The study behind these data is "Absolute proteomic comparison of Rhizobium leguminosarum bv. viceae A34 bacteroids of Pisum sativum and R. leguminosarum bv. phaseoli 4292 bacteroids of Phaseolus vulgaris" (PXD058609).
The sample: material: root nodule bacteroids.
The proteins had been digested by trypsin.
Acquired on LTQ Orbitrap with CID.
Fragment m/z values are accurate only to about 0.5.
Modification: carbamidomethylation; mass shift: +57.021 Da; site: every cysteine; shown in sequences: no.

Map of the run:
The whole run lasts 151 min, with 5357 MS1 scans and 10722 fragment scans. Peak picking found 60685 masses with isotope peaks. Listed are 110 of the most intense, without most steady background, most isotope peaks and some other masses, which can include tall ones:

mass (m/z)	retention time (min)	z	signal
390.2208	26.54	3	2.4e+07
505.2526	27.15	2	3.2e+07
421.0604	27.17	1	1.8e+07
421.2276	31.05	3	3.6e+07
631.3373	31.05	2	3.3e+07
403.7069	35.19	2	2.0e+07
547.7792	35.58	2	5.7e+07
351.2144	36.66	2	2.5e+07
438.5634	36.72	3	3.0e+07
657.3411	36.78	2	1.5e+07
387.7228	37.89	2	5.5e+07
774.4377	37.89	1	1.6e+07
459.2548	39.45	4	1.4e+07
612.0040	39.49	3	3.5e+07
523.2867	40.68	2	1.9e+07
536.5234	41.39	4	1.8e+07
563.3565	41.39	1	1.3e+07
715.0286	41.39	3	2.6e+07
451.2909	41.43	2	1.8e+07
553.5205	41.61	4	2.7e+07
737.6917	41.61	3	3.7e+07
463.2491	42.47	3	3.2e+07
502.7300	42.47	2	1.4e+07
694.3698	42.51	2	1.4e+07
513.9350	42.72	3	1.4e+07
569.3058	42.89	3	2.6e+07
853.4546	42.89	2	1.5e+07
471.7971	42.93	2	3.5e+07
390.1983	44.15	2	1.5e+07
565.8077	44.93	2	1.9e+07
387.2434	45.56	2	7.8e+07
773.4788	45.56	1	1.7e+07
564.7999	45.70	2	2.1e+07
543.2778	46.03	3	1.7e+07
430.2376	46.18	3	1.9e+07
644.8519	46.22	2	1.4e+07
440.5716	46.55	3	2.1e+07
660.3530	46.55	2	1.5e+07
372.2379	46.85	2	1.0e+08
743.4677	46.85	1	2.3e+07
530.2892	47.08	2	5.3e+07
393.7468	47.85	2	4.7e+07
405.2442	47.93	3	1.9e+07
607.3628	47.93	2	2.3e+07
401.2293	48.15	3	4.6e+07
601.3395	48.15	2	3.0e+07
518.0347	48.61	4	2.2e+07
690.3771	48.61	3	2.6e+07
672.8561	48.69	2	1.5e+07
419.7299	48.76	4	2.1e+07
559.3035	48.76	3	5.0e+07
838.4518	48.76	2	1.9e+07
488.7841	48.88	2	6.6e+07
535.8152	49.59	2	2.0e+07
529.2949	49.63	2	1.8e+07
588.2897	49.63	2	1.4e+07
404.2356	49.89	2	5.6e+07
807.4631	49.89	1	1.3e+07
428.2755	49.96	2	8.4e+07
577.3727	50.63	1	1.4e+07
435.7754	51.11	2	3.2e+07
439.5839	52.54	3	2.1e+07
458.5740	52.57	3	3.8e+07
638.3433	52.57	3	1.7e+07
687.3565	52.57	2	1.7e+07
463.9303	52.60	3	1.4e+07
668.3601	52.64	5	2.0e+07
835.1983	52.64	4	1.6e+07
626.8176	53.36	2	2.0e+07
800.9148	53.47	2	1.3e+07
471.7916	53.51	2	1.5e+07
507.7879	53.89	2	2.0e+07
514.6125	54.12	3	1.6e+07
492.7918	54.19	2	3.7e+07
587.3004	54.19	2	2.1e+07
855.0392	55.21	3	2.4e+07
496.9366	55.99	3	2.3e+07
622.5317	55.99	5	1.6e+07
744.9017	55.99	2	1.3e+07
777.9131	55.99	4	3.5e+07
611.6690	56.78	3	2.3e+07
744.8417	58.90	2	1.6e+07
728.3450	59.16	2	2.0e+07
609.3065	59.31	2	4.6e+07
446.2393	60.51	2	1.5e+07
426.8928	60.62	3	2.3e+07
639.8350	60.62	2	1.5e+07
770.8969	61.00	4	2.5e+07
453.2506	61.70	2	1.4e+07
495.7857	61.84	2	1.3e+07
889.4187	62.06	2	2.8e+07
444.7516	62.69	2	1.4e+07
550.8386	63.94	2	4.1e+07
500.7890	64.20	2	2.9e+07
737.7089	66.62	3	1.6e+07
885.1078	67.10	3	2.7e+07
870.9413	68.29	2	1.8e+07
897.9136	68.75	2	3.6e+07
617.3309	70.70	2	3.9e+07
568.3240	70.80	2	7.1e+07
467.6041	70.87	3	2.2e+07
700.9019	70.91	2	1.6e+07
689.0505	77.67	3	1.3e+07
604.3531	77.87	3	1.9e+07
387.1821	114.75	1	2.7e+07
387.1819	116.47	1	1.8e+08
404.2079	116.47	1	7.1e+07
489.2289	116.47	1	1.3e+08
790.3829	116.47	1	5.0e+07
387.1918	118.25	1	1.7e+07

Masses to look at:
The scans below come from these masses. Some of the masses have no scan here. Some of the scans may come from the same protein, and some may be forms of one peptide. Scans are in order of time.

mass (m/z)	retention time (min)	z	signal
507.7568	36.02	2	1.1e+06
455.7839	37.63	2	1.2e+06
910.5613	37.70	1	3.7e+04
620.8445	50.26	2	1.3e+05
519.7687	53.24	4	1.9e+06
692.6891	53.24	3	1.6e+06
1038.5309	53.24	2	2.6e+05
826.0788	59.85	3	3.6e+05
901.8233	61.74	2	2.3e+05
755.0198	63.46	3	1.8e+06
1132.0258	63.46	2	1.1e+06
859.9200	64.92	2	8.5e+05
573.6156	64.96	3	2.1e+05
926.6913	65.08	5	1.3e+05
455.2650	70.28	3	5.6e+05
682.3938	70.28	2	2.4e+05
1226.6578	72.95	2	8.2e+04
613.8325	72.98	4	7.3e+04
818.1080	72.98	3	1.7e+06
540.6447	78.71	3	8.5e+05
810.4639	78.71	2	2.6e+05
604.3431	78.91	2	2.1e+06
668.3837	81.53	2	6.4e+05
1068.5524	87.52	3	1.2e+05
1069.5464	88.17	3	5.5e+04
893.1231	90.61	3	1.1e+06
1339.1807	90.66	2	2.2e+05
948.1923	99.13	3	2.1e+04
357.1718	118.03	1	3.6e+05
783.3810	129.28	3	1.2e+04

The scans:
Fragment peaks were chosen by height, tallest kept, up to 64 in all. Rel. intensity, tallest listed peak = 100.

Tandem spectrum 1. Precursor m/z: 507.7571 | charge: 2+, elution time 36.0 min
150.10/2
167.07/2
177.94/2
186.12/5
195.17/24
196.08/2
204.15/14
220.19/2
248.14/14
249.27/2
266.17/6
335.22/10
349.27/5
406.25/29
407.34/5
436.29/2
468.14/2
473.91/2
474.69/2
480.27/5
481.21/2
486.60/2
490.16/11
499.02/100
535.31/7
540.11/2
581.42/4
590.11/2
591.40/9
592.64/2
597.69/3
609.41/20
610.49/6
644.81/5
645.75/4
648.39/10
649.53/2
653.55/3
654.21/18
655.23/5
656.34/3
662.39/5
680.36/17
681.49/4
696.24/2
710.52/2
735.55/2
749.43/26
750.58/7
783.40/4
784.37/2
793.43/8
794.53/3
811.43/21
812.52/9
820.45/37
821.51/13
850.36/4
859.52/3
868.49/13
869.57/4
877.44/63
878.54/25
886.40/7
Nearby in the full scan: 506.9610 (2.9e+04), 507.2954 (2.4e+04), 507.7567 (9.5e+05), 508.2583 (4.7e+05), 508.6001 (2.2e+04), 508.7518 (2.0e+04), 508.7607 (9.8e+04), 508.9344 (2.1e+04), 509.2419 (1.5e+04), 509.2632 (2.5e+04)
Possible peptides: {"HGATIEAMGK": "50%", "HGATLEAMGK": "50%"}
Source protein: Beta-ketothiolase (atoB, A0A2K9ZA76)
Peak annotations under the best match:
- 186.12: y2-H2O
- 195.17: b2
- 204.15: y2
- 248.14: b3-H2O
- 266.17: b3
- 335.22: y3
- 349.27: b4-H2O
- 406.25: y4
- 407.34: y4 13C
- 480.27: b5
- 499.02: precursor-H2O++
- 535.31: y5
- 591.40: b6-H2O
- 609.41: b6
- 610.49: b6 13C
- 648.39: y6
- 649.53: y6 13C
- 662.39: b7-H2O
- 680.36: b7
- 681.49: b7 13C
- 749.43: y7
- 750.58: y7 13C
- 783.40: a8
- 793.43: b8-H2O
- 794.53: b8-H2O 13C
- 811.43: b8
- 812.52: b8 13C
- 820.45: y8
- 821.51: y8 13C
- 850.36: b9-H2O
- 859.52: y9-H2O
- 868.49: b9
- 869.57: b9 13C
- 877.44: y9
- 878.54: y9 13C

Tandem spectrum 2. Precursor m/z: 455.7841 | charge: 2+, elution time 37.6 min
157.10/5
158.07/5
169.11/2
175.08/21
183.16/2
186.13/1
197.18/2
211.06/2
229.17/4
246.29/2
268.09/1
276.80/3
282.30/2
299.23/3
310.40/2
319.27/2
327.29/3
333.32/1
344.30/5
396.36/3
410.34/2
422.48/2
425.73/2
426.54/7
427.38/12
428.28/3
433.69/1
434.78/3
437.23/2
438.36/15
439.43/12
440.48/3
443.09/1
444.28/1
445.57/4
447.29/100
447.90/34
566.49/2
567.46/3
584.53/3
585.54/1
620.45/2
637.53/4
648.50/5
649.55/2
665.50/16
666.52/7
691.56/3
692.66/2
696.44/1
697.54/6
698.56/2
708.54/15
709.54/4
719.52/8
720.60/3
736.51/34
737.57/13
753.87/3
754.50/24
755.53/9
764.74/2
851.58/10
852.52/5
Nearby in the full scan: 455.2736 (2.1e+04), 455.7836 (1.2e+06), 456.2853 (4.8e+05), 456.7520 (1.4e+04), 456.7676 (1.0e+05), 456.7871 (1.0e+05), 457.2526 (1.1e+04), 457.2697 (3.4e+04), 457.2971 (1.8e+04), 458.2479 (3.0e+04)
Possible peptides: {"RGIQPLAR": "99%"}
Source protein: Beta-ketothiolase (atoB, A0A2K9ZA76)
Peak annotations:
- 157.10: y1-H2O
- 158.07: y1-NH3
- 175.08: y1
- 197.18: b2-NH3
- 299.23: a3
- 327.29: b3
- 427.38: a4
- 437.23: b4-H2O
- 438.36: b4-NH3 or y4-H2O
- 567.46: y5-NH3
- 584.53: y5
- 585.54: y5 13C
- 648.50: b6-NH3
- 649.55: b6-NH3 13C
- 665.50: b6
- 666.52: b6 13C
- 697.54: y6
- 698.56: y6 13C
- 708.54: a7
- 719.52: b7-NH3
- 720.60: b7-NH3 13C
- 736.51: b7
- 737.57: b7 13C
- 754.50: y7
- 755.53: y7 13C

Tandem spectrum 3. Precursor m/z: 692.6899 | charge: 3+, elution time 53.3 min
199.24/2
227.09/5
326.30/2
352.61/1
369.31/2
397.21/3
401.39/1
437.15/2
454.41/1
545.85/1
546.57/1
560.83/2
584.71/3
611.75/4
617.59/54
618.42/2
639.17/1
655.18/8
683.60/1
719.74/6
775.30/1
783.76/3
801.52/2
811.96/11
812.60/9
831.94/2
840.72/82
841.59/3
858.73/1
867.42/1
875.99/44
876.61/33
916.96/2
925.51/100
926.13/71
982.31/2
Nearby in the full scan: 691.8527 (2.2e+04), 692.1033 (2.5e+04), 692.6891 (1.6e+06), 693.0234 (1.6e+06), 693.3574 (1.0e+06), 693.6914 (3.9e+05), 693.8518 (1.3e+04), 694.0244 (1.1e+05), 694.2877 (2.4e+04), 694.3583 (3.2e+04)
Possible peptides: {"IIVAGGQESMSMAPHAAHLR": "99%"}
Source protein: Beta-ketothiolase (atoB, A0A2K9ZA76)
Peak annotations:
- 227.09: b2
- 326.30: b3
- 397.21: b4
- 617.59: y18+++
- 655.18: y12++ or y19+++
- 719.74: y13++
- 783.76: y14++
- 801.52: y7
- 811.96: y15++
- 840.72: y16++
- 875.99: y17++
- 925.51: y18++

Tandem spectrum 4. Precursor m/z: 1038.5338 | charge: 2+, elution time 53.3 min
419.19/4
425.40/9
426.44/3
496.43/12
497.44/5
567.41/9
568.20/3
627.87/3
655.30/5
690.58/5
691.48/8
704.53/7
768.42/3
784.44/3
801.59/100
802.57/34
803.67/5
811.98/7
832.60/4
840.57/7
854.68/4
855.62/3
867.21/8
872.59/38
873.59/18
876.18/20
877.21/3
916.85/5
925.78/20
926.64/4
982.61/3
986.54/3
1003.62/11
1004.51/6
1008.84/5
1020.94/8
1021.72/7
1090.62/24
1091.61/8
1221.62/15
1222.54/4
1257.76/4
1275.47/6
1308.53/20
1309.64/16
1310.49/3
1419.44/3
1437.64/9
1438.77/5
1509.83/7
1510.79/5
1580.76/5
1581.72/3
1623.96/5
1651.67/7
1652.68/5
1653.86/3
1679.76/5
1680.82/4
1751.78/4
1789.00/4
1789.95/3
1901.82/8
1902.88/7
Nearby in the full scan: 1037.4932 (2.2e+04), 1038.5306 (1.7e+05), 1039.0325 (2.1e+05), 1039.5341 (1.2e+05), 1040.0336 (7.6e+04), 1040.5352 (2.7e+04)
The same neutral mass as scan 3, in a different charge state and at about the same time. Recurring here: scan 3's y7, y15++, y16++, y17++ and y18++.
Possible peptides: {"IIVAGGQESMSMAPHAAHLR": "99%"}
Source protein: Beta-ketothiolase (atoB, A0A2K9ZA76)
Peak annotations:
- 425.40: y3
- 496.43: y4
- 497.44: y4 13C
- 567.41: y5
- 704.53: y6
- 768.42: b8
- 784.44: y7-NH3
- 801.59: y7
- 802.57: y7 13C
- 811.98: y15++
- 840.57: y16++
- 872.59: y8
- 873.59: y8 13C
- 876.18: y17++
- 925.78: y18++
- 1003.62: y9
- 1004.51: y9 13C
- 1090.62: y10
- 1091.61: y10 13C
- 1221.62: y11
- 1222.54: y11 13C
- 1257.76: b13-H2O
- 1308.53: y12
- 1309.64: y12 13C
- 1437.64: y13
- 1438.77: y13 13C
- 1509.83: b15
- 1510.79: b15 13C
- 1580.76: b16
- 1581.72: b16 13C
- 1623.96: a17
- 1679.76: y16
- 1680.82: y16 13C
- 1789.00: b18
- 1789.95: b18 13C

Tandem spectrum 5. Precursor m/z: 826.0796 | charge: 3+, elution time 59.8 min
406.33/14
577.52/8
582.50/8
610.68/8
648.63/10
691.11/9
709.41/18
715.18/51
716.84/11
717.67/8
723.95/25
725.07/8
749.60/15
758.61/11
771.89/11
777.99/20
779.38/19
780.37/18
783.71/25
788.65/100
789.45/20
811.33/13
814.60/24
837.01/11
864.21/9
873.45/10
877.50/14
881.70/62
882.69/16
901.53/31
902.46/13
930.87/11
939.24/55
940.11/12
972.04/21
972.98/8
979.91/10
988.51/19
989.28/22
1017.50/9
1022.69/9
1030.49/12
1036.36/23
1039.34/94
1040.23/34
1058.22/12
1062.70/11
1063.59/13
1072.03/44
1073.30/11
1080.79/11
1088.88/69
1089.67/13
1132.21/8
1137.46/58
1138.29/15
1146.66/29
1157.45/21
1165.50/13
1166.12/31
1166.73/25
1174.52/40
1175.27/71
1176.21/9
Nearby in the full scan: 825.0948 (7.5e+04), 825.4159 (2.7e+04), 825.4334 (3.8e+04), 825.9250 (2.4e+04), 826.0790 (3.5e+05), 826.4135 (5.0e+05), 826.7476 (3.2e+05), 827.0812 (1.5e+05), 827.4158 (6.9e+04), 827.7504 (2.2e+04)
Possible peptides: {"KGDVTVDADEYIRHGATIEAMGK": "50%", "KGDVTVDADEYIRHGATLEAMGK": "50%"}
Source protein: Beta-ketothiolase (atoB, A0A2K9ZA76)
Peak annotations under the best match:
- 406.33: y4
- 723.95: y13++
- 788.65: y14++
- 877.50: y9
- 881.70: y16++
- 901.53: b9
- 902.46: b9 13C
- 939.24: y17++
- 988.51: y18++
- 1030.49: b10
- 1036.36: b19++
- 1039.34: y19++
- 1062.70: b20-H2O++
- 1088.88: y20++
- 1137.46: b21++
- 1174.52: y22++

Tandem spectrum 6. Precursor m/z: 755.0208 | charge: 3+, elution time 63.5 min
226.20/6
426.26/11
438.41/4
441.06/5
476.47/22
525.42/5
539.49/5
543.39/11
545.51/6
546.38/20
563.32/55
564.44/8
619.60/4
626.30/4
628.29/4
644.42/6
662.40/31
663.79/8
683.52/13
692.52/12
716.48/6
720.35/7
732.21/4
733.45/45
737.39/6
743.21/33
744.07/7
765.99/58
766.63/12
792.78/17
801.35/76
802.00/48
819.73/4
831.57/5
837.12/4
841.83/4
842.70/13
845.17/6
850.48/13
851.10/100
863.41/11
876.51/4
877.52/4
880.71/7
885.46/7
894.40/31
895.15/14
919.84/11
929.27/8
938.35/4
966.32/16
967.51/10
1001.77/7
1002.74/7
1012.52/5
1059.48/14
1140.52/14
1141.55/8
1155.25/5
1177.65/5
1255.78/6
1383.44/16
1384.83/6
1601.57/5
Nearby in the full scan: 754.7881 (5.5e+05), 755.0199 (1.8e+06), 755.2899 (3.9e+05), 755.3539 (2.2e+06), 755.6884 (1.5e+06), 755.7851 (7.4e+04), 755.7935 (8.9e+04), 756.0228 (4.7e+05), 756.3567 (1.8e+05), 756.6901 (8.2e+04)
Possible peptides: {"(-17.03)-QWQLSRDDQDQFAVSSQNK": "99%"}
Source protein: Beta-ketothiolase (atoB, A0A2K9ZA76)
Peak annotations:
- 426.26: b3
- 476.47: y4
- 546.38: y5-NH3
- 563.32: y5
- 564.44: y5 13C
- 628.29: b10++
- 644.42: y6-H2O
- 662.40: y6
- 683.52: b11-H2O++
- 692.52: b11++
- 716.48: y7-NH3
- 733.45: y7
- 765.99: b12++
- 792.78: b13-H2O++ or b13-NH3++
- 801.35: b13++
- 851.10: b14++
- 885.46: b15-H2O++
- 894.40: b15++
- 919.84: y16++
- 1012.52: b8
- 1140.52: b9
- 1141.55: b9 13C

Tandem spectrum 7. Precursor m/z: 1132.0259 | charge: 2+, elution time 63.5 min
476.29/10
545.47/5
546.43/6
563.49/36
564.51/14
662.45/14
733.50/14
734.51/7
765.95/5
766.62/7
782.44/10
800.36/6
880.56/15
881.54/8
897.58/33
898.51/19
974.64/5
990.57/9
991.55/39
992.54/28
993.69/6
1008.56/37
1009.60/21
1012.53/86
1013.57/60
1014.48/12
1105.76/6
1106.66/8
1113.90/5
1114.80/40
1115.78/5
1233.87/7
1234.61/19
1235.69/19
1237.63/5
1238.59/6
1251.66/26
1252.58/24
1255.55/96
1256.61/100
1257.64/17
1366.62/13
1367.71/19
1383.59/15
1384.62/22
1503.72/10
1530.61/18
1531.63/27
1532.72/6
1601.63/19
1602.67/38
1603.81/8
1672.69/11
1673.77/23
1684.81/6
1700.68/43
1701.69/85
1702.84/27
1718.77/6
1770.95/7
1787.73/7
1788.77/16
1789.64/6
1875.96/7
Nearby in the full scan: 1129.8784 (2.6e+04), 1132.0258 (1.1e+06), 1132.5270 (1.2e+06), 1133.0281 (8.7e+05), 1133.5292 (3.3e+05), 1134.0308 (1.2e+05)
Same neutral mass as scan 6, at another charge and at about the same time. The peaks in common include that scan's b8, b12++, y4, y5, y6 and y7.
Possible peptides: {"(-17.03)-QWQLSRDDQDQFAVSSQNK": "99%"}
Source protein: Beta-ketothiolase (atoB, A0A2K9ZA76)
Peak annotations:
- 476.29: y4
- 545.47: y5-H2O
- 546.43: y5-NH3
- 563.49: y5
- 564.51: y5 13C
- 662.45: y6
- 733.50: y7
- 734.51: y7 13C
- 765.95: b12++
- 782.44: b6
- 880.56: y8
- 881.54: y8 13C
- 897.58: b7
- 898.51: b7 13C
- 974.64: y17-H2O++
- 990.57: y9-H2O
- 991.55: y9-NH3
- 992.54: y9-NH3 13C
- 1008.56: y9
- 1009.60: y9 13C
- 1012.53: b8
- 1013.57: b8 13C
- 1105.76: y10-H2O
- 1106.66: y10-NH3
- 1234.61: y11-NH3
- 1235.69: y11-NH3 13C
- 1237.63: b10-H2O
- 1238.59: b10-NH3
- 1251.66: y11
- 1252.58: y11 13C
- 1255.55: b10
- 1366.62: y12 or b11-NH3
- 1383.59: b11
- 1530.61: b12
- 1601.63: b13
- 1700.68: b14
- 1770.95: b15-NH3
- 1787.73: b15

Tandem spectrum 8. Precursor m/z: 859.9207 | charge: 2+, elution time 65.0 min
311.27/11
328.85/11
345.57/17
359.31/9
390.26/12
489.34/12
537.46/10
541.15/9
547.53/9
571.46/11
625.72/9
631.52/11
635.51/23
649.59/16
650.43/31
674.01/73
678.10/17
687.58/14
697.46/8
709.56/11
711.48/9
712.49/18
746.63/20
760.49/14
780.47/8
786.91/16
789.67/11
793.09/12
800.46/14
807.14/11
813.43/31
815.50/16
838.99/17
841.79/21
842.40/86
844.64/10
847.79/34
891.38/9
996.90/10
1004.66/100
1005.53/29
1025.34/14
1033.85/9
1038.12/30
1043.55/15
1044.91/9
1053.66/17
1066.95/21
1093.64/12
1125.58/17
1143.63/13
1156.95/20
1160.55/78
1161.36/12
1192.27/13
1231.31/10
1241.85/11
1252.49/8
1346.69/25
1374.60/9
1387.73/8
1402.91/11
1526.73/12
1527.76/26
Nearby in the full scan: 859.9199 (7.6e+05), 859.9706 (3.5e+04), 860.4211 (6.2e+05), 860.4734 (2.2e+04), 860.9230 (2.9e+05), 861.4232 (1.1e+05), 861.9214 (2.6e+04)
Possible peptides: {"EATAWGVNQLCGSGLR": "90%"}
Source protein: Beta-ketothiolase (atoB, A0A2K9ZA76)
Peak annotations:
- 489.34: y5
- 631.52: y6-H2O
- 649.59: y6
- 674.01: y12++
- 687.58: a7
- 697.46: b7-H2O
- 709.56: y13++
- 1004.66: y9
- 1005.53: y9 13C
- 1053.66: b10-NH3
- 1143.63: y11-NH3
- 1160.55: y11
- 1161.36: y11 13C
- 1346.69: y12
- 1374.60: b13
- 1526.73: b15-H2O
- 1527.76: b15-NH3

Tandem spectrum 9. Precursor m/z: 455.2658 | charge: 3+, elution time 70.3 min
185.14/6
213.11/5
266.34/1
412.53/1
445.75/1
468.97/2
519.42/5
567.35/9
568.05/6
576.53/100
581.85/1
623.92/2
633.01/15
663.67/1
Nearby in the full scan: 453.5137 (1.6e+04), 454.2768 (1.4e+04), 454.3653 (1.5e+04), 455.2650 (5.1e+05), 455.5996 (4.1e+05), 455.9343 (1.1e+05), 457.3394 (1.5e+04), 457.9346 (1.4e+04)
Possible peptides: {"VLNTLLFEMKR": "99%"}
Source protein: Beta-ketothiolase (atoB, A0A2K9ZA76)
Peak annotations:
- 185.14: a2
- 213.11: b2
- 519.42: y8++
- 567.35: y9-H2O++
- 576.53: y9++
- 633.01: y10++

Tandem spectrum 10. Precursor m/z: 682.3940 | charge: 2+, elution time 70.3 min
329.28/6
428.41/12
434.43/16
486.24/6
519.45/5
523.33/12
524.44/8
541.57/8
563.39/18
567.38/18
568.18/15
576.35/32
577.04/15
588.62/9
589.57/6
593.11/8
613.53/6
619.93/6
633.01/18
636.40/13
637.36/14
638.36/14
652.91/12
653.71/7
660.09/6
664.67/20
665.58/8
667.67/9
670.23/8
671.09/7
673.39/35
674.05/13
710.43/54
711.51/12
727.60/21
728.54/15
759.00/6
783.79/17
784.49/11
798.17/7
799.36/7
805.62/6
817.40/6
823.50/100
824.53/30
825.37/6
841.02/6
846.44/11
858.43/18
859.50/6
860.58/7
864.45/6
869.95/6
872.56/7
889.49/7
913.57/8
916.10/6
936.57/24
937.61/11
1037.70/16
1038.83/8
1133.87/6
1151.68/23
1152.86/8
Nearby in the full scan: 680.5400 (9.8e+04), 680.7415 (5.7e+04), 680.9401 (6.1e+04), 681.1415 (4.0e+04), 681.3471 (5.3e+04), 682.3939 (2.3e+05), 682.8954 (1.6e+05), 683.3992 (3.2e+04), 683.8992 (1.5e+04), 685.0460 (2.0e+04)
Same neutral mass as scan 9, at another charge and at about the same time. The peaks in common include that scan's y8++, y9++ and y10++.
Possible peptides: {"VLNTLLFEMKR": "99%"}
Source protein: Beta-ketothiolase (atoB, A0A2K9ZA76)
Peak annotations:
- 428.41: b4
- 434.43: y3
- 519.45: y8++
- 523.33: b5-H2O
- 563.39: y4
- 576.35: y9++
- 633.01: y10++
- 636.40: b6-H2O
- 637.36: b6-NH3
- 673.39: precursor-H2O++
- 710.43: y5
- 711.51: y5 13C
- 784.49: b7-NH3
- 805.62: y6-H2O
- 823.50: y6
- 824.53: y6 13C
- 913.57: b8-NH3
- 936.57: y7
- 937.61: y7 13C
- 1037.70: y8
- 1038.83: y8 13C
- 1151.68: y9
- 1152.86: y9 13C

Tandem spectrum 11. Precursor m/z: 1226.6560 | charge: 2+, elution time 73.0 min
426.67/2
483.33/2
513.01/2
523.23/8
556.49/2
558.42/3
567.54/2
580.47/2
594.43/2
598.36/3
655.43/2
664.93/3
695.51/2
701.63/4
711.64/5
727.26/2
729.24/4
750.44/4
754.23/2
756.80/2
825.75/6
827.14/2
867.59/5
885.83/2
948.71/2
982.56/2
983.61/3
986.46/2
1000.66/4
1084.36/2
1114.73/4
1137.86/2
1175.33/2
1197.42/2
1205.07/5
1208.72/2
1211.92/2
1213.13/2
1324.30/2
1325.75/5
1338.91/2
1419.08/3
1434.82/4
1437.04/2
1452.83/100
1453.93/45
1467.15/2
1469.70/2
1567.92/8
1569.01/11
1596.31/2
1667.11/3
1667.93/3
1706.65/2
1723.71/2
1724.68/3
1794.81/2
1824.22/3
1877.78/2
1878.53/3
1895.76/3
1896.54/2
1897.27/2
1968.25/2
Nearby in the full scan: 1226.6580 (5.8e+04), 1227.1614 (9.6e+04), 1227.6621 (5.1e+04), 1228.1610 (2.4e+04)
Possible peptides: {"IVSWATAGVDPQIMGTGPIPASRK": "90%"}
Source protein: Beta-ketothiolase (atoB, A0A2K9ZA76)
Peak annotations:
- 558.42: y5
- 701.63: a7
- 711.64: b7-H2O
- 727.26: y14++
- 750.44: y7-H2O
- 825.75: y8
- 867.59: b9-H2O
- 983.61: y10
- 1000.66: b10
- 1114.73: y11
- 1434.82: y14-H2O
- 1452.83: y14
- 1453.93: y14 13C
- 1469.70: b14
- 1567.92: y15

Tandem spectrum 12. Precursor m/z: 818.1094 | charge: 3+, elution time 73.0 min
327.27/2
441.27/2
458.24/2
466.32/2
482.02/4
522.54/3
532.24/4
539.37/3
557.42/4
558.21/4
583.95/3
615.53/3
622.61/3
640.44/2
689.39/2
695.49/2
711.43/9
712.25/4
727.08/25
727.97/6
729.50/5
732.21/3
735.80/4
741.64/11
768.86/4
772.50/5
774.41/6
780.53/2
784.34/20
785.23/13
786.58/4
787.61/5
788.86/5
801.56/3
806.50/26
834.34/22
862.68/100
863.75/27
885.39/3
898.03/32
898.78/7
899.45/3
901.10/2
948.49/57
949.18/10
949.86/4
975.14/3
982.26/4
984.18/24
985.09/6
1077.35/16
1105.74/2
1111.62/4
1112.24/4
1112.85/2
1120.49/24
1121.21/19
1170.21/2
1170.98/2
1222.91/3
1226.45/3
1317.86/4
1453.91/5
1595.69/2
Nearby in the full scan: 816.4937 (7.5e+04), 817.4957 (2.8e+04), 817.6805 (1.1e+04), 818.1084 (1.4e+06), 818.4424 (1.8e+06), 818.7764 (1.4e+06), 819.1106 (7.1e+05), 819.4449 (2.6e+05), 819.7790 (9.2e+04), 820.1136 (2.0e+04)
Possible peptides: {"IVSWATAGVDPQIMGTGPIPASRK": "99%"}
Source protein: Beta-ketothiolase (atoB, A0A2K9ZA76)
Peak annotations:
- 539.37: b5-H2O
- 557.42: b5
- 640.44: b6-H2O
- 711.43: b7-H2O
- 712.25: b7-H2O 13C
- 727.08: y14++
- 729.50: b7
- 741.64: y22-H2O+++
- 784.34: y15++
- 786.58: b8
- 834.34: y16++ or b17-H2O++
- 862.68: y17++
- 885.39: b9
- 898.03: y18++
- 948.49: y19++ or b19++
- 984.18: y20++
- 1077.35: y21++
- 1120.49: y22++

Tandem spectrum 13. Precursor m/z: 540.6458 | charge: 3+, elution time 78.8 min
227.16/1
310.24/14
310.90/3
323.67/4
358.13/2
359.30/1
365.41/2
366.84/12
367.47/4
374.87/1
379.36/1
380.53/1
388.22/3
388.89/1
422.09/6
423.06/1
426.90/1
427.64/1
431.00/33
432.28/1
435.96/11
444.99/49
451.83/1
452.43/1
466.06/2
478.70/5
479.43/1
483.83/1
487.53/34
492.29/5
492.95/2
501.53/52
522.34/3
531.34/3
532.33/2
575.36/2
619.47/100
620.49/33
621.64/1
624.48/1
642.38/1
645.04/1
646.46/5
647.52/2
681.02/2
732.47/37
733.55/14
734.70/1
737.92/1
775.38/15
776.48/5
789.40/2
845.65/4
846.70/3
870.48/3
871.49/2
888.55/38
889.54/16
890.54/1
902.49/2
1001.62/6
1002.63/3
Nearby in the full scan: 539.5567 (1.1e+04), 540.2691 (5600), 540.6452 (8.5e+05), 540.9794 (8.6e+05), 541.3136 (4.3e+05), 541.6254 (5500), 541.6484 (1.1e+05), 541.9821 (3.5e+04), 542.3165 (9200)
Possible peptides: {"AGRFVDEIIPYVIK": "99%"}
Source protein: Beta-ketothiolase (atoB, A0A2K9ZA76)
Peak annotations:
- 310.24: y5++
- 323.67: b6++
- 366.84: y6++
- 388.22: b7++
- 435.96: b8-H2O++
- 444.99: b8++
- 487.53: y8++
- 501.53: b9++
- 522.34: y4
- 531.34: b5
- 619.47: y5
- 620.49: y5 13C
- 646.46: b6
- 647.52: b6 13C
- 681.02: b12++
- 732.47: y6
- 733.55: y6 13C
- 775.38: b7
- 776.48: b7 13C
- 845.65: y7
- 846.70: y7 13C
- 870.48: b8-H2O
- 871.49: b8-H2O 13C
- 888.55: b8
- 889.54: b8 13C
- 1001.62: b9
- 1002.63: b9 13C

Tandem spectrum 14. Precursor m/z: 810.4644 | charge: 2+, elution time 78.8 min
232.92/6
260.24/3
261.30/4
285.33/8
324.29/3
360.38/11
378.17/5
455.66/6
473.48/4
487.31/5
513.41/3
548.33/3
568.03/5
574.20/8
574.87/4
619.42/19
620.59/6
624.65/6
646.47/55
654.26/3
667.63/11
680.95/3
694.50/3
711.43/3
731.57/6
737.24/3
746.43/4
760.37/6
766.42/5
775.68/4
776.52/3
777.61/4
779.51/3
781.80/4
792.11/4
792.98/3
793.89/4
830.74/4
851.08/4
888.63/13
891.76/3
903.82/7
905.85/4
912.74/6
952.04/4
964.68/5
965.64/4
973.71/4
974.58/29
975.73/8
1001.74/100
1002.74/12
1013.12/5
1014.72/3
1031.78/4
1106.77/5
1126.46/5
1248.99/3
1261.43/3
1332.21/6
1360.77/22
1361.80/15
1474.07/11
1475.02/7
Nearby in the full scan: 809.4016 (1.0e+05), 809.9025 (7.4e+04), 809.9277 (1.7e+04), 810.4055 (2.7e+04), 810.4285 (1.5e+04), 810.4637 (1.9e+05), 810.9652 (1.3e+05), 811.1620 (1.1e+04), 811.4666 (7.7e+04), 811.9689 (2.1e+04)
Same neutral mass as scan 13, in a different charge state and at about the same time. Shared peaks include scan 13's b6, b8, b9 and y5.
Possible peptides: {"AGRFVDEIIPYVIK": "99%"}
Source protein: Beta-ketothiolase (atoB, A0A2K9ZA76)
Peak annotations:
- 260.24: y2
- 285.33: b3
- 513.41: b5-H2O
- 619.42: y5
- 620.59: y5 13C
- 646.47: b6
- 888.63: b8
- 973.71: a9
- 974.58: y8
- 975.73: y8 13C
- 1001.74: b9
- 1002.74: b9 13C
- 1360.77: b12
- 1361.80: b12 13C
- 1474.07: b13 or y12-H2O

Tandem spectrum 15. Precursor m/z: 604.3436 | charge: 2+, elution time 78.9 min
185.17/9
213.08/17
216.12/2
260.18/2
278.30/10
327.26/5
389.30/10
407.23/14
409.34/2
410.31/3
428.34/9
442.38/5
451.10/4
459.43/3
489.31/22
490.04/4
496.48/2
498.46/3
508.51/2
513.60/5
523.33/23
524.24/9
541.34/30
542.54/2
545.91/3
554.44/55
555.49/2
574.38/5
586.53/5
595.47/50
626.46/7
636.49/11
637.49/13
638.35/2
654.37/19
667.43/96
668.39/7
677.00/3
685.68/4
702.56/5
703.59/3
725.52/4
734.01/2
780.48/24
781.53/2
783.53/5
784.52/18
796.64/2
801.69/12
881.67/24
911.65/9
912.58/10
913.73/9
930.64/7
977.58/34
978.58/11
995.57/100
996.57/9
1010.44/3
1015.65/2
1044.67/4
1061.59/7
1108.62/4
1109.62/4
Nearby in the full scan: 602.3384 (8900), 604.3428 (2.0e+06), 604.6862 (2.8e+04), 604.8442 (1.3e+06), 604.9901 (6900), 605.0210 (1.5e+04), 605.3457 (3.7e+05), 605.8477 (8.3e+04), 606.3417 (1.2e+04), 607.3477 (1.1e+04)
Compared with scan 10, this peptide measures about 156.10 Da lighter. Recurring here: that scan's b4. Moved by the same mass: scan 10's y3 to 278.30 (y2 here), y4 to 407.23 (y3 here), y5 to 554.44 (y4 here), y6 to 667.43 (y5 here), y7 to 780.48 (y6 here).
Possible peptides: {"VLNTLLFEMK": "99%"}
Source protein: Beta-ketothiolase (atoB, A0A2K9ZA76)
Peak annotations:
- 185.17: a2
- 213.08: b2
- 260.18: y2-H2O
- 278.30: y2
- 327.26: b3
- 389.30: y3-H2O
- 407.23: y3
- 410.31: b4-H2O
- 428.34: b4
- 489.31: y8-H2O++
- 498.46: y8++
- 523.33: b5-H2O
- 524.24: b5-H2O 13C
- 541.34: b5
- 554.44: y4
- 555.49: y4 13C
- 595.47: precursor-H2O++
- 626.46: a6
- 636.49: b6-H2O
- 637.49: b6-NH3
- 638.35: b6-NH3 13C
- 654.37: b6
- 667.43: y5
- 668.39: y5 13C
- 780.48: y6
- 781.53: y6 13C
- 783.53: b7-H2O
- 784.52: b7-NH3
- 801.69: b7
- 881.67: y7
- 912.58: b8-H2O
- 930.64: b8
- 995.57: y8
- 996.57: y8 13C
- 1044.67: b9-NH3
- 1061.59: b9
- 1108.62: y9
- 1109.62: y9 13C

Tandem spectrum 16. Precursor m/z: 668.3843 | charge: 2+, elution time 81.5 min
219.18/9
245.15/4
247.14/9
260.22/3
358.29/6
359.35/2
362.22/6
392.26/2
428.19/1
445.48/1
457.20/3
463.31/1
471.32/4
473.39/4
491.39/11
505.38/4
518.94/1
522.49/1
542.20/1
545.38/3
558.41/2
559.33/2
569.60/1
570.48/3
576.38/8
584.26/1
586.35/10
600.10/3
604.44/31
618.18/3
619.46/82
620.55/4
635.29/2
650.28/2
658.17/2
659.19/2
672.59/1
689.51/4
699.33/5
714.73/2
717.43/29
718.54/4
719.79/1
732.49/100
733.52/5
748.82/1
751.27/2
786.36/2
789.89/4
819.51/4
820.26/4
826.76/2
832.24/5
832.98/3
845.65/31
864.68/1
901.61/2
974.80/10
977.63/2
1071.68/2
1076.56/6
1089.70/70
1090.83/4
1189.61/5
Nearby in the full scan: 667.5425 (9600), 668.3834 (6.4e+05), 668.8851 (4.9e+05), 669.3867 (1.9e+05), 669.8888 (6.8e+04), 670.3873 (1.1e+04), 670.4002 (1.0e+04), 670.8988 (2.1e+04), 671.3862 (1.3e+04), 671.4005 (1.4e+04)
Relative to scan 14, this peptide measures about 284.16 Da lighter. Shared peaks include scan 14's y2, y5 and y8. Shifted by that mass: that scan's b6 to 362.22 (b3 here), b8 to 604.44 (b5 here), b9 to 717.43 (b6 here), b12 to 1076.56 (b9 here).
Possible peptides: {"FVDEIIPYVIK": "99%"}
Source protein: Beta-ketothiolase (atoB, A0A2K9ZA76)
Peak annotations:
- 219.18: a2
- 247.14: b2
- 260.22: y2
- 362.22: b3
- 473.39: b4-H2O
- 491.39: b4
- 505.38: y4-NH3
- 545.38: y9++
- 576.38: a5
- 586.35: b5-H2O
- 604.44: b5
- 619.46: y5
- 620.55: y5 13C
- 689.51: a6
- 699.33: b6-H2O
- 717.43: b6
- 718.54: b6 13C
- 732.49: y6
- 733.52: y6 13C
- 845.65: y7
- 974.80: y8
- 977.63: b8
- 1076.56: b9
- 1089.70: y9
- 1090.83: y9 13C
- 1189.61: b10

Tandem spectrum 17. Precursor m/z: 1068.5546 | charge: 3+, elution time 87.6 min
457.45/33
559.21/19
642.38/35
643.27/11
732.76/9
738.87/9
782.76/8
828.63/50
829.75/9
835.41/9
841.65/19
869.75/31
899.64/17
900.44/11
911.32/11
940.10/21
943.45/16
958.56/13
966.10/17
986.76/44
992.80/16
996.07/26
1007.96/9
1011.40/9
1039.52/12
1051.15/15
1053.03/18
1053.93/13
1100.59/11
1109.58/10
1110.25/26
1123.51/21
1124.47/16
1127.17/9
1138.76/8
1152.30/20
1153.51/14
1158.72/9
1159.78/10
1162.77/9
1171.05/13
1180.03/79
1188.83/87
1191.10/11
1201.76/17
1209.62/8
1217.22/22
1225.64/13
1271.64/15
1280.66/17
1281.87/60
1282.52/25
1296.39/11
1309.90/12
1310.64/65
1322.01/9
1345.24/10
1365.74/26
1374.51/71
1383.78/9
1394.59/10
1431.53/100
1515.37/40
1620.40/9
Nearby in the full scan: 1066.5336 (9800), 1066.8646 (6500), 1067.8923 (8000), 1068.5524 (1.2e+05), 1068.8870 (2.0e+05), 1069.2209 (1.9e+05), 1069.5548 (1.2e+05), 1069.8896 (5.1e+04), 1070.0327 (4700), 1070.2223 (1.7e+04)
Possible peptides: {"GALERAGVDPGEVDEVILGQVLSAGEGQNPAR": "90%"}
Source protein: a variant or close relative of Beta-ketothiolase (atoB, A0A2K9ZA76)
Peak annotations:
- 457.45: y4
- 642.38: y6
- 643.27: y6 13C
- 828.63: y8
- 829.75: y8 13C
- 841.65: a9
- 869.75: b9
- 899.64: y9
- 986.76: y10
- 1180.03: b24-H2O++
- 1188.83: b24++
- 1281.87: b26++
- 1310.64: b27++
- 1374.51: b28++
- 1383.78: y14
- 1431.53: b29++
- 1515.37: b31++

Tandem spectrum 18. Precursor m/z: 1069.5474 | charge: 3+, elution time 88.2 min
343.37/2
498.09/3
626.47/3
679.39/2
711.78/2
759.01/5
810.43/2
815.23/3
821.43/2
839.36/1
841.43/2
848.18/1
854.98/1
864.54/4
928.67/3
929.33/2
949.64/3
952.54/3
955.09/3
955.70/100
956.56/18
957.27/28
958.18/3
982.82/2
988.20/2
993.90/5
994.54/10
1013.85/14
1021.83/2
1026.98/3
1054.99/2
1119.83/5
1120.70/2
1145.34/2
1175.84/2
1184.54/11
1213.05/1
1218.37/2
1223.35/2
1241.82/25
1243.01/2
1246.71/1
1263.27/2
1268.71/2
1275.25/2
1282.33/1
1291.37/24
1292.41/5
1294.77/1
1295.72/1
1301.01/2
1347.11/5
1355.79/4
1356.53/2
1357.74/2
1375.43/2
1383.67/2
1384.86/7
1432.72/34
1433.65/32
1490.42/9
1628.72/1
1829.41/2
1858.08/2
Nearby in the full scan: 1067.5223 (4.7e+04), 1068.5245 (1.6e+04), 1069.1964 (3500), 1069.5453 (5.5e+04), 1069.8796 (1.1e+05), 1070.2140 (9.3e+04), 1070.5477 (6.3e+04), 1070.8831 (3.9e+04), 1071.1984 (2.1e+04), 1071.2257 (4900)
Possible peptides: {"AGVDPGEVDEVILGQVLSAGEGQNPARQAAMK": "90%"}
Source protein: a variant or close relative of Beta-ketothiolase (atoB, A0A2K9ZA76)
Peak annotations:
- 626.47: b7
- 815.23: y16++
- 864.54: y17++
- 928.67: y18++
- 955.70: y28+++
- 957.27: y19++
- 993.90: y29+++
- 1013.85: y20++
- 1026.98: y30+++
- 1119.83: y22++
- 1184.54: y23++
- 1241.82: y24++
- 1291.37: y25++
- 1355.79: y26++
- 1432.72: y28++
- 1490.42: y29++

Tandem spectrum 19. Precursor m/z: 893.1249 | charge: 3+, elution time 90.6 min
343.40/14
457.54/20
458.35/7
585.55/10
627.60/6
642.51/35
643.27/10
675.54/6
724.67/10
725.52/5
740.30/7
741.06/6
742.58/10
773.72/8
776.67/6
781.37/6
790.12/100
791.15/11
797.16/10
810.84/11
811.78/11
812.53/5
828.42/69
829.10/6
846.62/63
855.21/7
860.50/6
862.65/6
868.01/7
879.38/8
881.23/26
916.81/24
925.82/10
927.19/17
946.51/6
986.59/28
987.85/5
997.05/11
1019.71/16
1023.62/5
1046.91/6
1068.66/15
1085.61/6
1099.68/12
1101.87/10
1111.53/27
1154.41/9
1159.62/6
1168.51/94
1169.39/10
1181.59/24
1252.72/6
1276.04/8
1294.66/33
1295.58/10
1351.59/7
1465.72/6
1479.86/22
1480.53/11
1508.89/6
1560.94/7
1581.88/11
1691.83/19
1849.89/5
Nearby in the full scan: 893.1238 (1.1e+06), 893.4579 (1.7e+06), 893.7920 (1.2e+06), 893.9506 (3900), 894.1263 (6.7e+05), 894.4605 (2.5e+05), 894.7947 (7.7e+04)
Against scan 17, the neutral mass is about 526.29 Da lighter. Shared peaks include that scan's y4, y6, y8 and y10. Shifted by that mass, divided by the ion's charge: scan 17's b24++ to 925.82 (b19++ here), b28++ to 1111.53 (b23++ here).
Possible peptides: {"AGVDPGEVDEVILGQVLSAGEGQNPAR": "99%"}
Source protein: a variant or close relative of Beta-ketothiolase (atoB, A0A2K9ZA76)
Peak annotations:
- 343.40: y3 or b4
- 457.54: y4
- 458.35: y4 13C
- 585.55: y5
- 642.51: y6
- 790.12: b16++
- 828.42: y8
- 846.62: b17++
- 855.21: y17++
- 881.23: b18-H2O++
- 916.81: b19-H2O++
- 925.82: b19++
- 986.59: y10
- 1068.66: b11
- 1099.68: y11
- 1111.53: b23++
- 1168.51: y23++ or b24++
- 1181.59: b12
- 1294.66: b13
- 1295.58: b13 13C
- 1351.59: b14
- 1479.86: b15
- 1560.94: b16-H2O
- 1691.83: b17
- 1849.89: b19

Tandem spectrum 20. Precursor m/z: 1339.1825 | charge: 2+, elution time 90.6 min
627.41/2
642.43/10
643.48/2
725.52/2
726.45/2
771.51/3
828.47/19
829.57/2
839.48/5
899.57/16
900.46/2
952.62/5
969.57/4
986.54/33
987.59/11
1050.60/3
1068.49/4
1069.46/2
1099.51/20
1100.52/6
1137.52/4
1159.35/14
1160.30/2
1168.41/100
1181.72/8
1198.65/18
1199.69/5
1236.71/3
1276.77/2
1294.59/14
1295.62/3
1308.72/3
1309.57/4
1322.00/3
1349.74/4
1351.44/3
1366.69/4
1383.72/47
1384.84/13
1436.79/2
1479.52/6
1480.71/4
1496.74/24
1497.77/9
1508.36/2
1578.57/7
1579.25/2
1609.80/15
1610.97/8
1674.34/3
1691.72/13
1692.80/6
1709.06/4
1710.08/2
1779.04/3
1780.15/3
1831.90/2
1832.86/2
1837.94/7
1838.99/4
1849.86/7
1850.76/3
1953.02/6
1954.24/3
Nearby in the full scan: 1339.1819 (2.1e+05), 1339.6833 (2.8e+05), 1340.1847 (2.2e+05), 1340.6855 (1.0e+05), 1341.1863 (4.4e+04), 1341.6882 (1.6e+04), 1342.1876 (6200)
The same neutral mass as scan 19, in a different charge state and at about the same time. Recurring here: that scan's b13, b14, b17, b19, y6, y8, y10 and y11.
Possible peptides: {"AGVDPGEVDEVILGQVLSAGEGQNPAR": "99%"}
Source protein: a variant or close relative of Beta-ketothiolase (atoB, A0A2K9ZA76)
Peak annotations:
- 642.43: y6
- 643.48: y6 13C
- 771.51: y7
- 828.47: y8
- 829.57: y8 13C
- 899.57: y9
- 900.46: y9 13C
- 986.54: y10
- 987.59: y10 13C
- 1050.60: b11-H2O
- 1068.49: b11
- 1069.46: b11 13C
- 1099.51: y11
- 1100.52: y11 13C
- 1159.35: y23-H2O++
- 1168.41: y23++
- 1181.72: b12
- 1198.65: y12
- 1199.69: y12 13C
- 1276.77: b13-H2O
- 1294.59: b13
- 1295.62: b13 13C
- 1308.72: y13-H2O
- 1309.57: y13-NH3
- 1351.44: b14
- 1366.69: y14-NH3
- 1383.72: y14
- 1384.84: y14 13C
- 1496.74: y15
- 1497.77: y15 13C
- 1578.57: b16
- 1609.80: y16
- 1610.97: y16 13C
- 1691.72: b17
- 1692.80: b17 13C
- 1709.06: y17
- 1710.08: y17 13C
- 1779.04: b18
- 1780.15: b18 13C
- 1831.90: b19-H2O
- 1837.94: y18
- 1838.99: y18 13C
- 1849.86: b19
- 1850.76: b19 13C
- 1953.02: y19

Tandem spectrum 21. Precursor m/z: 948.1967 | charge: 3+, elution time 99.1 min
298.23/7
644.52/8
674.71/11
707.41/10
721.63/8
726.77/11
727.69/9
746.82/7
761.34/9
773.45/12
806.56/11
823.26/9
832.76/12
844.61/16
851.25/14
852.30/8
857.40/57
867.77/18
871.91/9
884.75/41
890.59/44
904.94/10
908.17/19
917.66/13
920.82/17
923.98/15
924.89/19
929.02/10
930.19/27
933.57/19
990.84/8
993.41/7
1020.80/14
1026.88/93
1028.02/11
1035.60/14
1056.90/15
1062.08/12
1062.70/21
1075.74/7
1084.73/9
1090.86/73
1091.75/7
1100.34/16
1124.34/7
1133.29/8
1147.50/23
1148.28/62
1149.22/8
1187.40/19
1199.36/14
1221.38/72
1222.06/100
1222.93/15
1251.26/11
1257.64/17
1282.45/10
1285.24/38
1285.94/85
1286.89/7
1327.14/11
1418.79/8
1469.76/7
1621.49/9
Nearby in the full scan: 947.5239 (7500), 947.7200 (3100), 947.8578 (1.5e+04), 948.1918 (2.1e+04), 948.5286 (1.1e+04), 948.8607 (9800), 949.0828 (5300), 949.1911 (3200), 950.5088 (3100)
Possible peptides: {"TAVGAFN(+0.98)GAFATVLAHELGAAVVKGALER picked at isotope +1": "55%", "TAVGAFNGAFATVLAHELGAAVVKGALER picked at isotope +2": "35%"}
Source protein: Beta-ketothiolase (atoB, A0A2K9ZA76)
Peak annotations under the best match:
- 761.34: y15++
- 773.45: b9-NH3
- 857.40: y26+++
- 890.59: y27+++
- 917.66: y18++
- 1026.88: y20++
- 1035.60: b22++
- 1062.08: y21++
- 1090.86: y22++
- 1148.28: y23++
- 1222.06: y24++
- 1257.64: y25++
- 1285.94: y26++

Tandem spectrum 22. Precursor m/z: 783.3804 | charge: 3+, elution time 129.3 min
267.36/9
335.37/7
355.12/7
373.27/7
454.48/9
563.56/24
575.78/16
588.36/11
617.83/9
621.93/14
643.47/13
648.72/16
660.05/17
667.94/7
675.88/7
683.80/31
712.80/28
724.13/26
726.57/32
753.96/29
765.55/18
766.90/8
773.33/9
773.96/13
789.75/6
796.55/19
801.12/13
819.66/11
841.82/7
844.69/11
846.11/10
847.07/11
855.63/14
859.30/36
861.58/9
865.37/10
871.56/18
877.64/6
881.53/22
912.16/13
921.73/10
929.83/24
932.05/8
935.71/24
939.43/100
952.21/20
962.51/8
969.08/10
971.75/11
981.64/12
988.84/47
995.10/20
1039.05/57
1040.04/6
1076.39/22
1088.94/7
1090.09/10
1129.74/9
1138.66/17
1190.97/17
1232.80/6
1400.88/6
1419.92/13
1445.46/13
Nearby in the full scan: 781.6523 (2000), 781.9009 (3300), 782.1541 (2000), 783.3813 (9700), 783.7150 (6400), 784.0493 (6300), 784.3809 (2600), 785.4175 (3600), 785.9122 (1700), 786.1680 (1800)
Possible peptides: {"GDVTVDADEYIRHGATIEAMGK": "50%", "GDVTVDADEYIRHGATLEAMGK": "50%"}
Source protein: Beta-ketothiolase (atoB, A0A2K9ZA76)
Peak annotations under the best match:
- 335.37: y3
- 355.12: b4-H2O
- 373.27: b4
- 667.94: b12++
- 724.13: y13++
- 773.33: b8
- 841.82: b16-H2O++
- 846.11: y15++
- 877.64: y9
- 881.53: y16++
- 939.43: y17++
- 988.84: y18++
- 1039.05: y19++
- 1088.94: y20++

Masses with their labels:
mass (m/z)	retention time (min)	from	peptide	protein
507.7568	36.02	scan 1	HGATIEAMGK (I or L uncertain)	atoB
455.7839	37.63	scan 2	RGIQPLAR	atoB
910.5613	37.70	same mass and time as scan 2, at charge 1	RGIQPLAR	atoB
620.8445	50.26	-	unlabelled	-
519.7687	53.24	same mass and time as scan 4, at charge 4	IIVAGGQESMSMAPHAAHLR	atoB
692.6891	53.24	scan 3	IIVAGGQESMSMAPHAAHLR	atoB
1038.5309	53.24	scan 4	IIVAGGQESMSMAPHAAHLR	atoB
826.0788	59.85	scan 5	KGDVTVDADEYIRHGATIEAMGK (I or L uncertain)	atoB
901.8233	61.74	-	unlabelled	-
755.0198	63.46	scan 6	(-17.03)-QWQLSRDDQDQFAVSSQNK	atoB
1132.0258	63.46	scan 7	(-17.03)-QWQLSRDDQDQFAVSSQNK	atoB
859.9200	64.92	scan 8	EATAWGVNQLCGSGLR	atoB
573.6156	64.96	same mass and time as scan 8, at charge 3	EATAWGVNQLCGSGLR	atoB
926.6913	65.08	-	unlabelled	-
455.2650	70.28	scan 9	VLNTLLFEMKR	atoB
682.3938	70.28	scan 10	VLNTLLFEMKR	atoB
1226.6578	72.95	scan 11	IVSWATAGVDPQIMGTGPIPASRK	atoB
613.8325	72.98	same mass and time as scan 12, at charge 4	IVSWATAGVDPQIMGTGPIPASRK	atoB
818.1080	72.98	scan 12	IVSWATAGVDPQIMGTGPIPASRK	atoB
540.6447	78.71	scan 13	AGRFVDEIIPYVIK	atoB
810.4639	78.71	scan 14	AGRFVDEIIPYVIK	atoB
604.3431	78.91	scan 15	VLNTLLFEMK	atoB
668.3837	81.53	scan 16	FVDEIIPYVIK	atoB
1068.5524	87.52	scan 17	GALERAGVDPGEVDEVILGQVLSAGEGQNPAR	a variant or close relative of atoB
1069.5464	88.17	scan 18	AGVDPGEVDEVILGQVLSAGEGQNPARQAAMK	a variant or close relative of atoB
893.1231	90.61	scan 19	AGVDPGEVDEVILGQVLSAGEGQNPAR	a variant or close relative of atoB
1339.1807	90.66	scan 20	AGVDPGEVDEVILGQVLSAGEGQNPAR	a variant or close relative of atoB
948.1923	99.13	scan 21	TAVGAFN(+0.98)GAFATVLAHELGAAVVKGALER picked at isotope +1 (uncertain)	atoB
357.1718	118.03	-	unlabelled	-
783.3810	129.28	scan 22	GDVTVDADEYIRHGATIEAMGK (I or L uncertain)	atoB

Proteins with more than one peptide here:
- Scans 1, 2, 3, 4, 5, 6, 7, 8, 9, 10, 11, 12, 13, 14, 15, 16, 17, 18, 19, 20, 21 and 22: 16 peptides of Beta-ketothiolase (atoB, A0A2K9ZA76) or of its close relatives.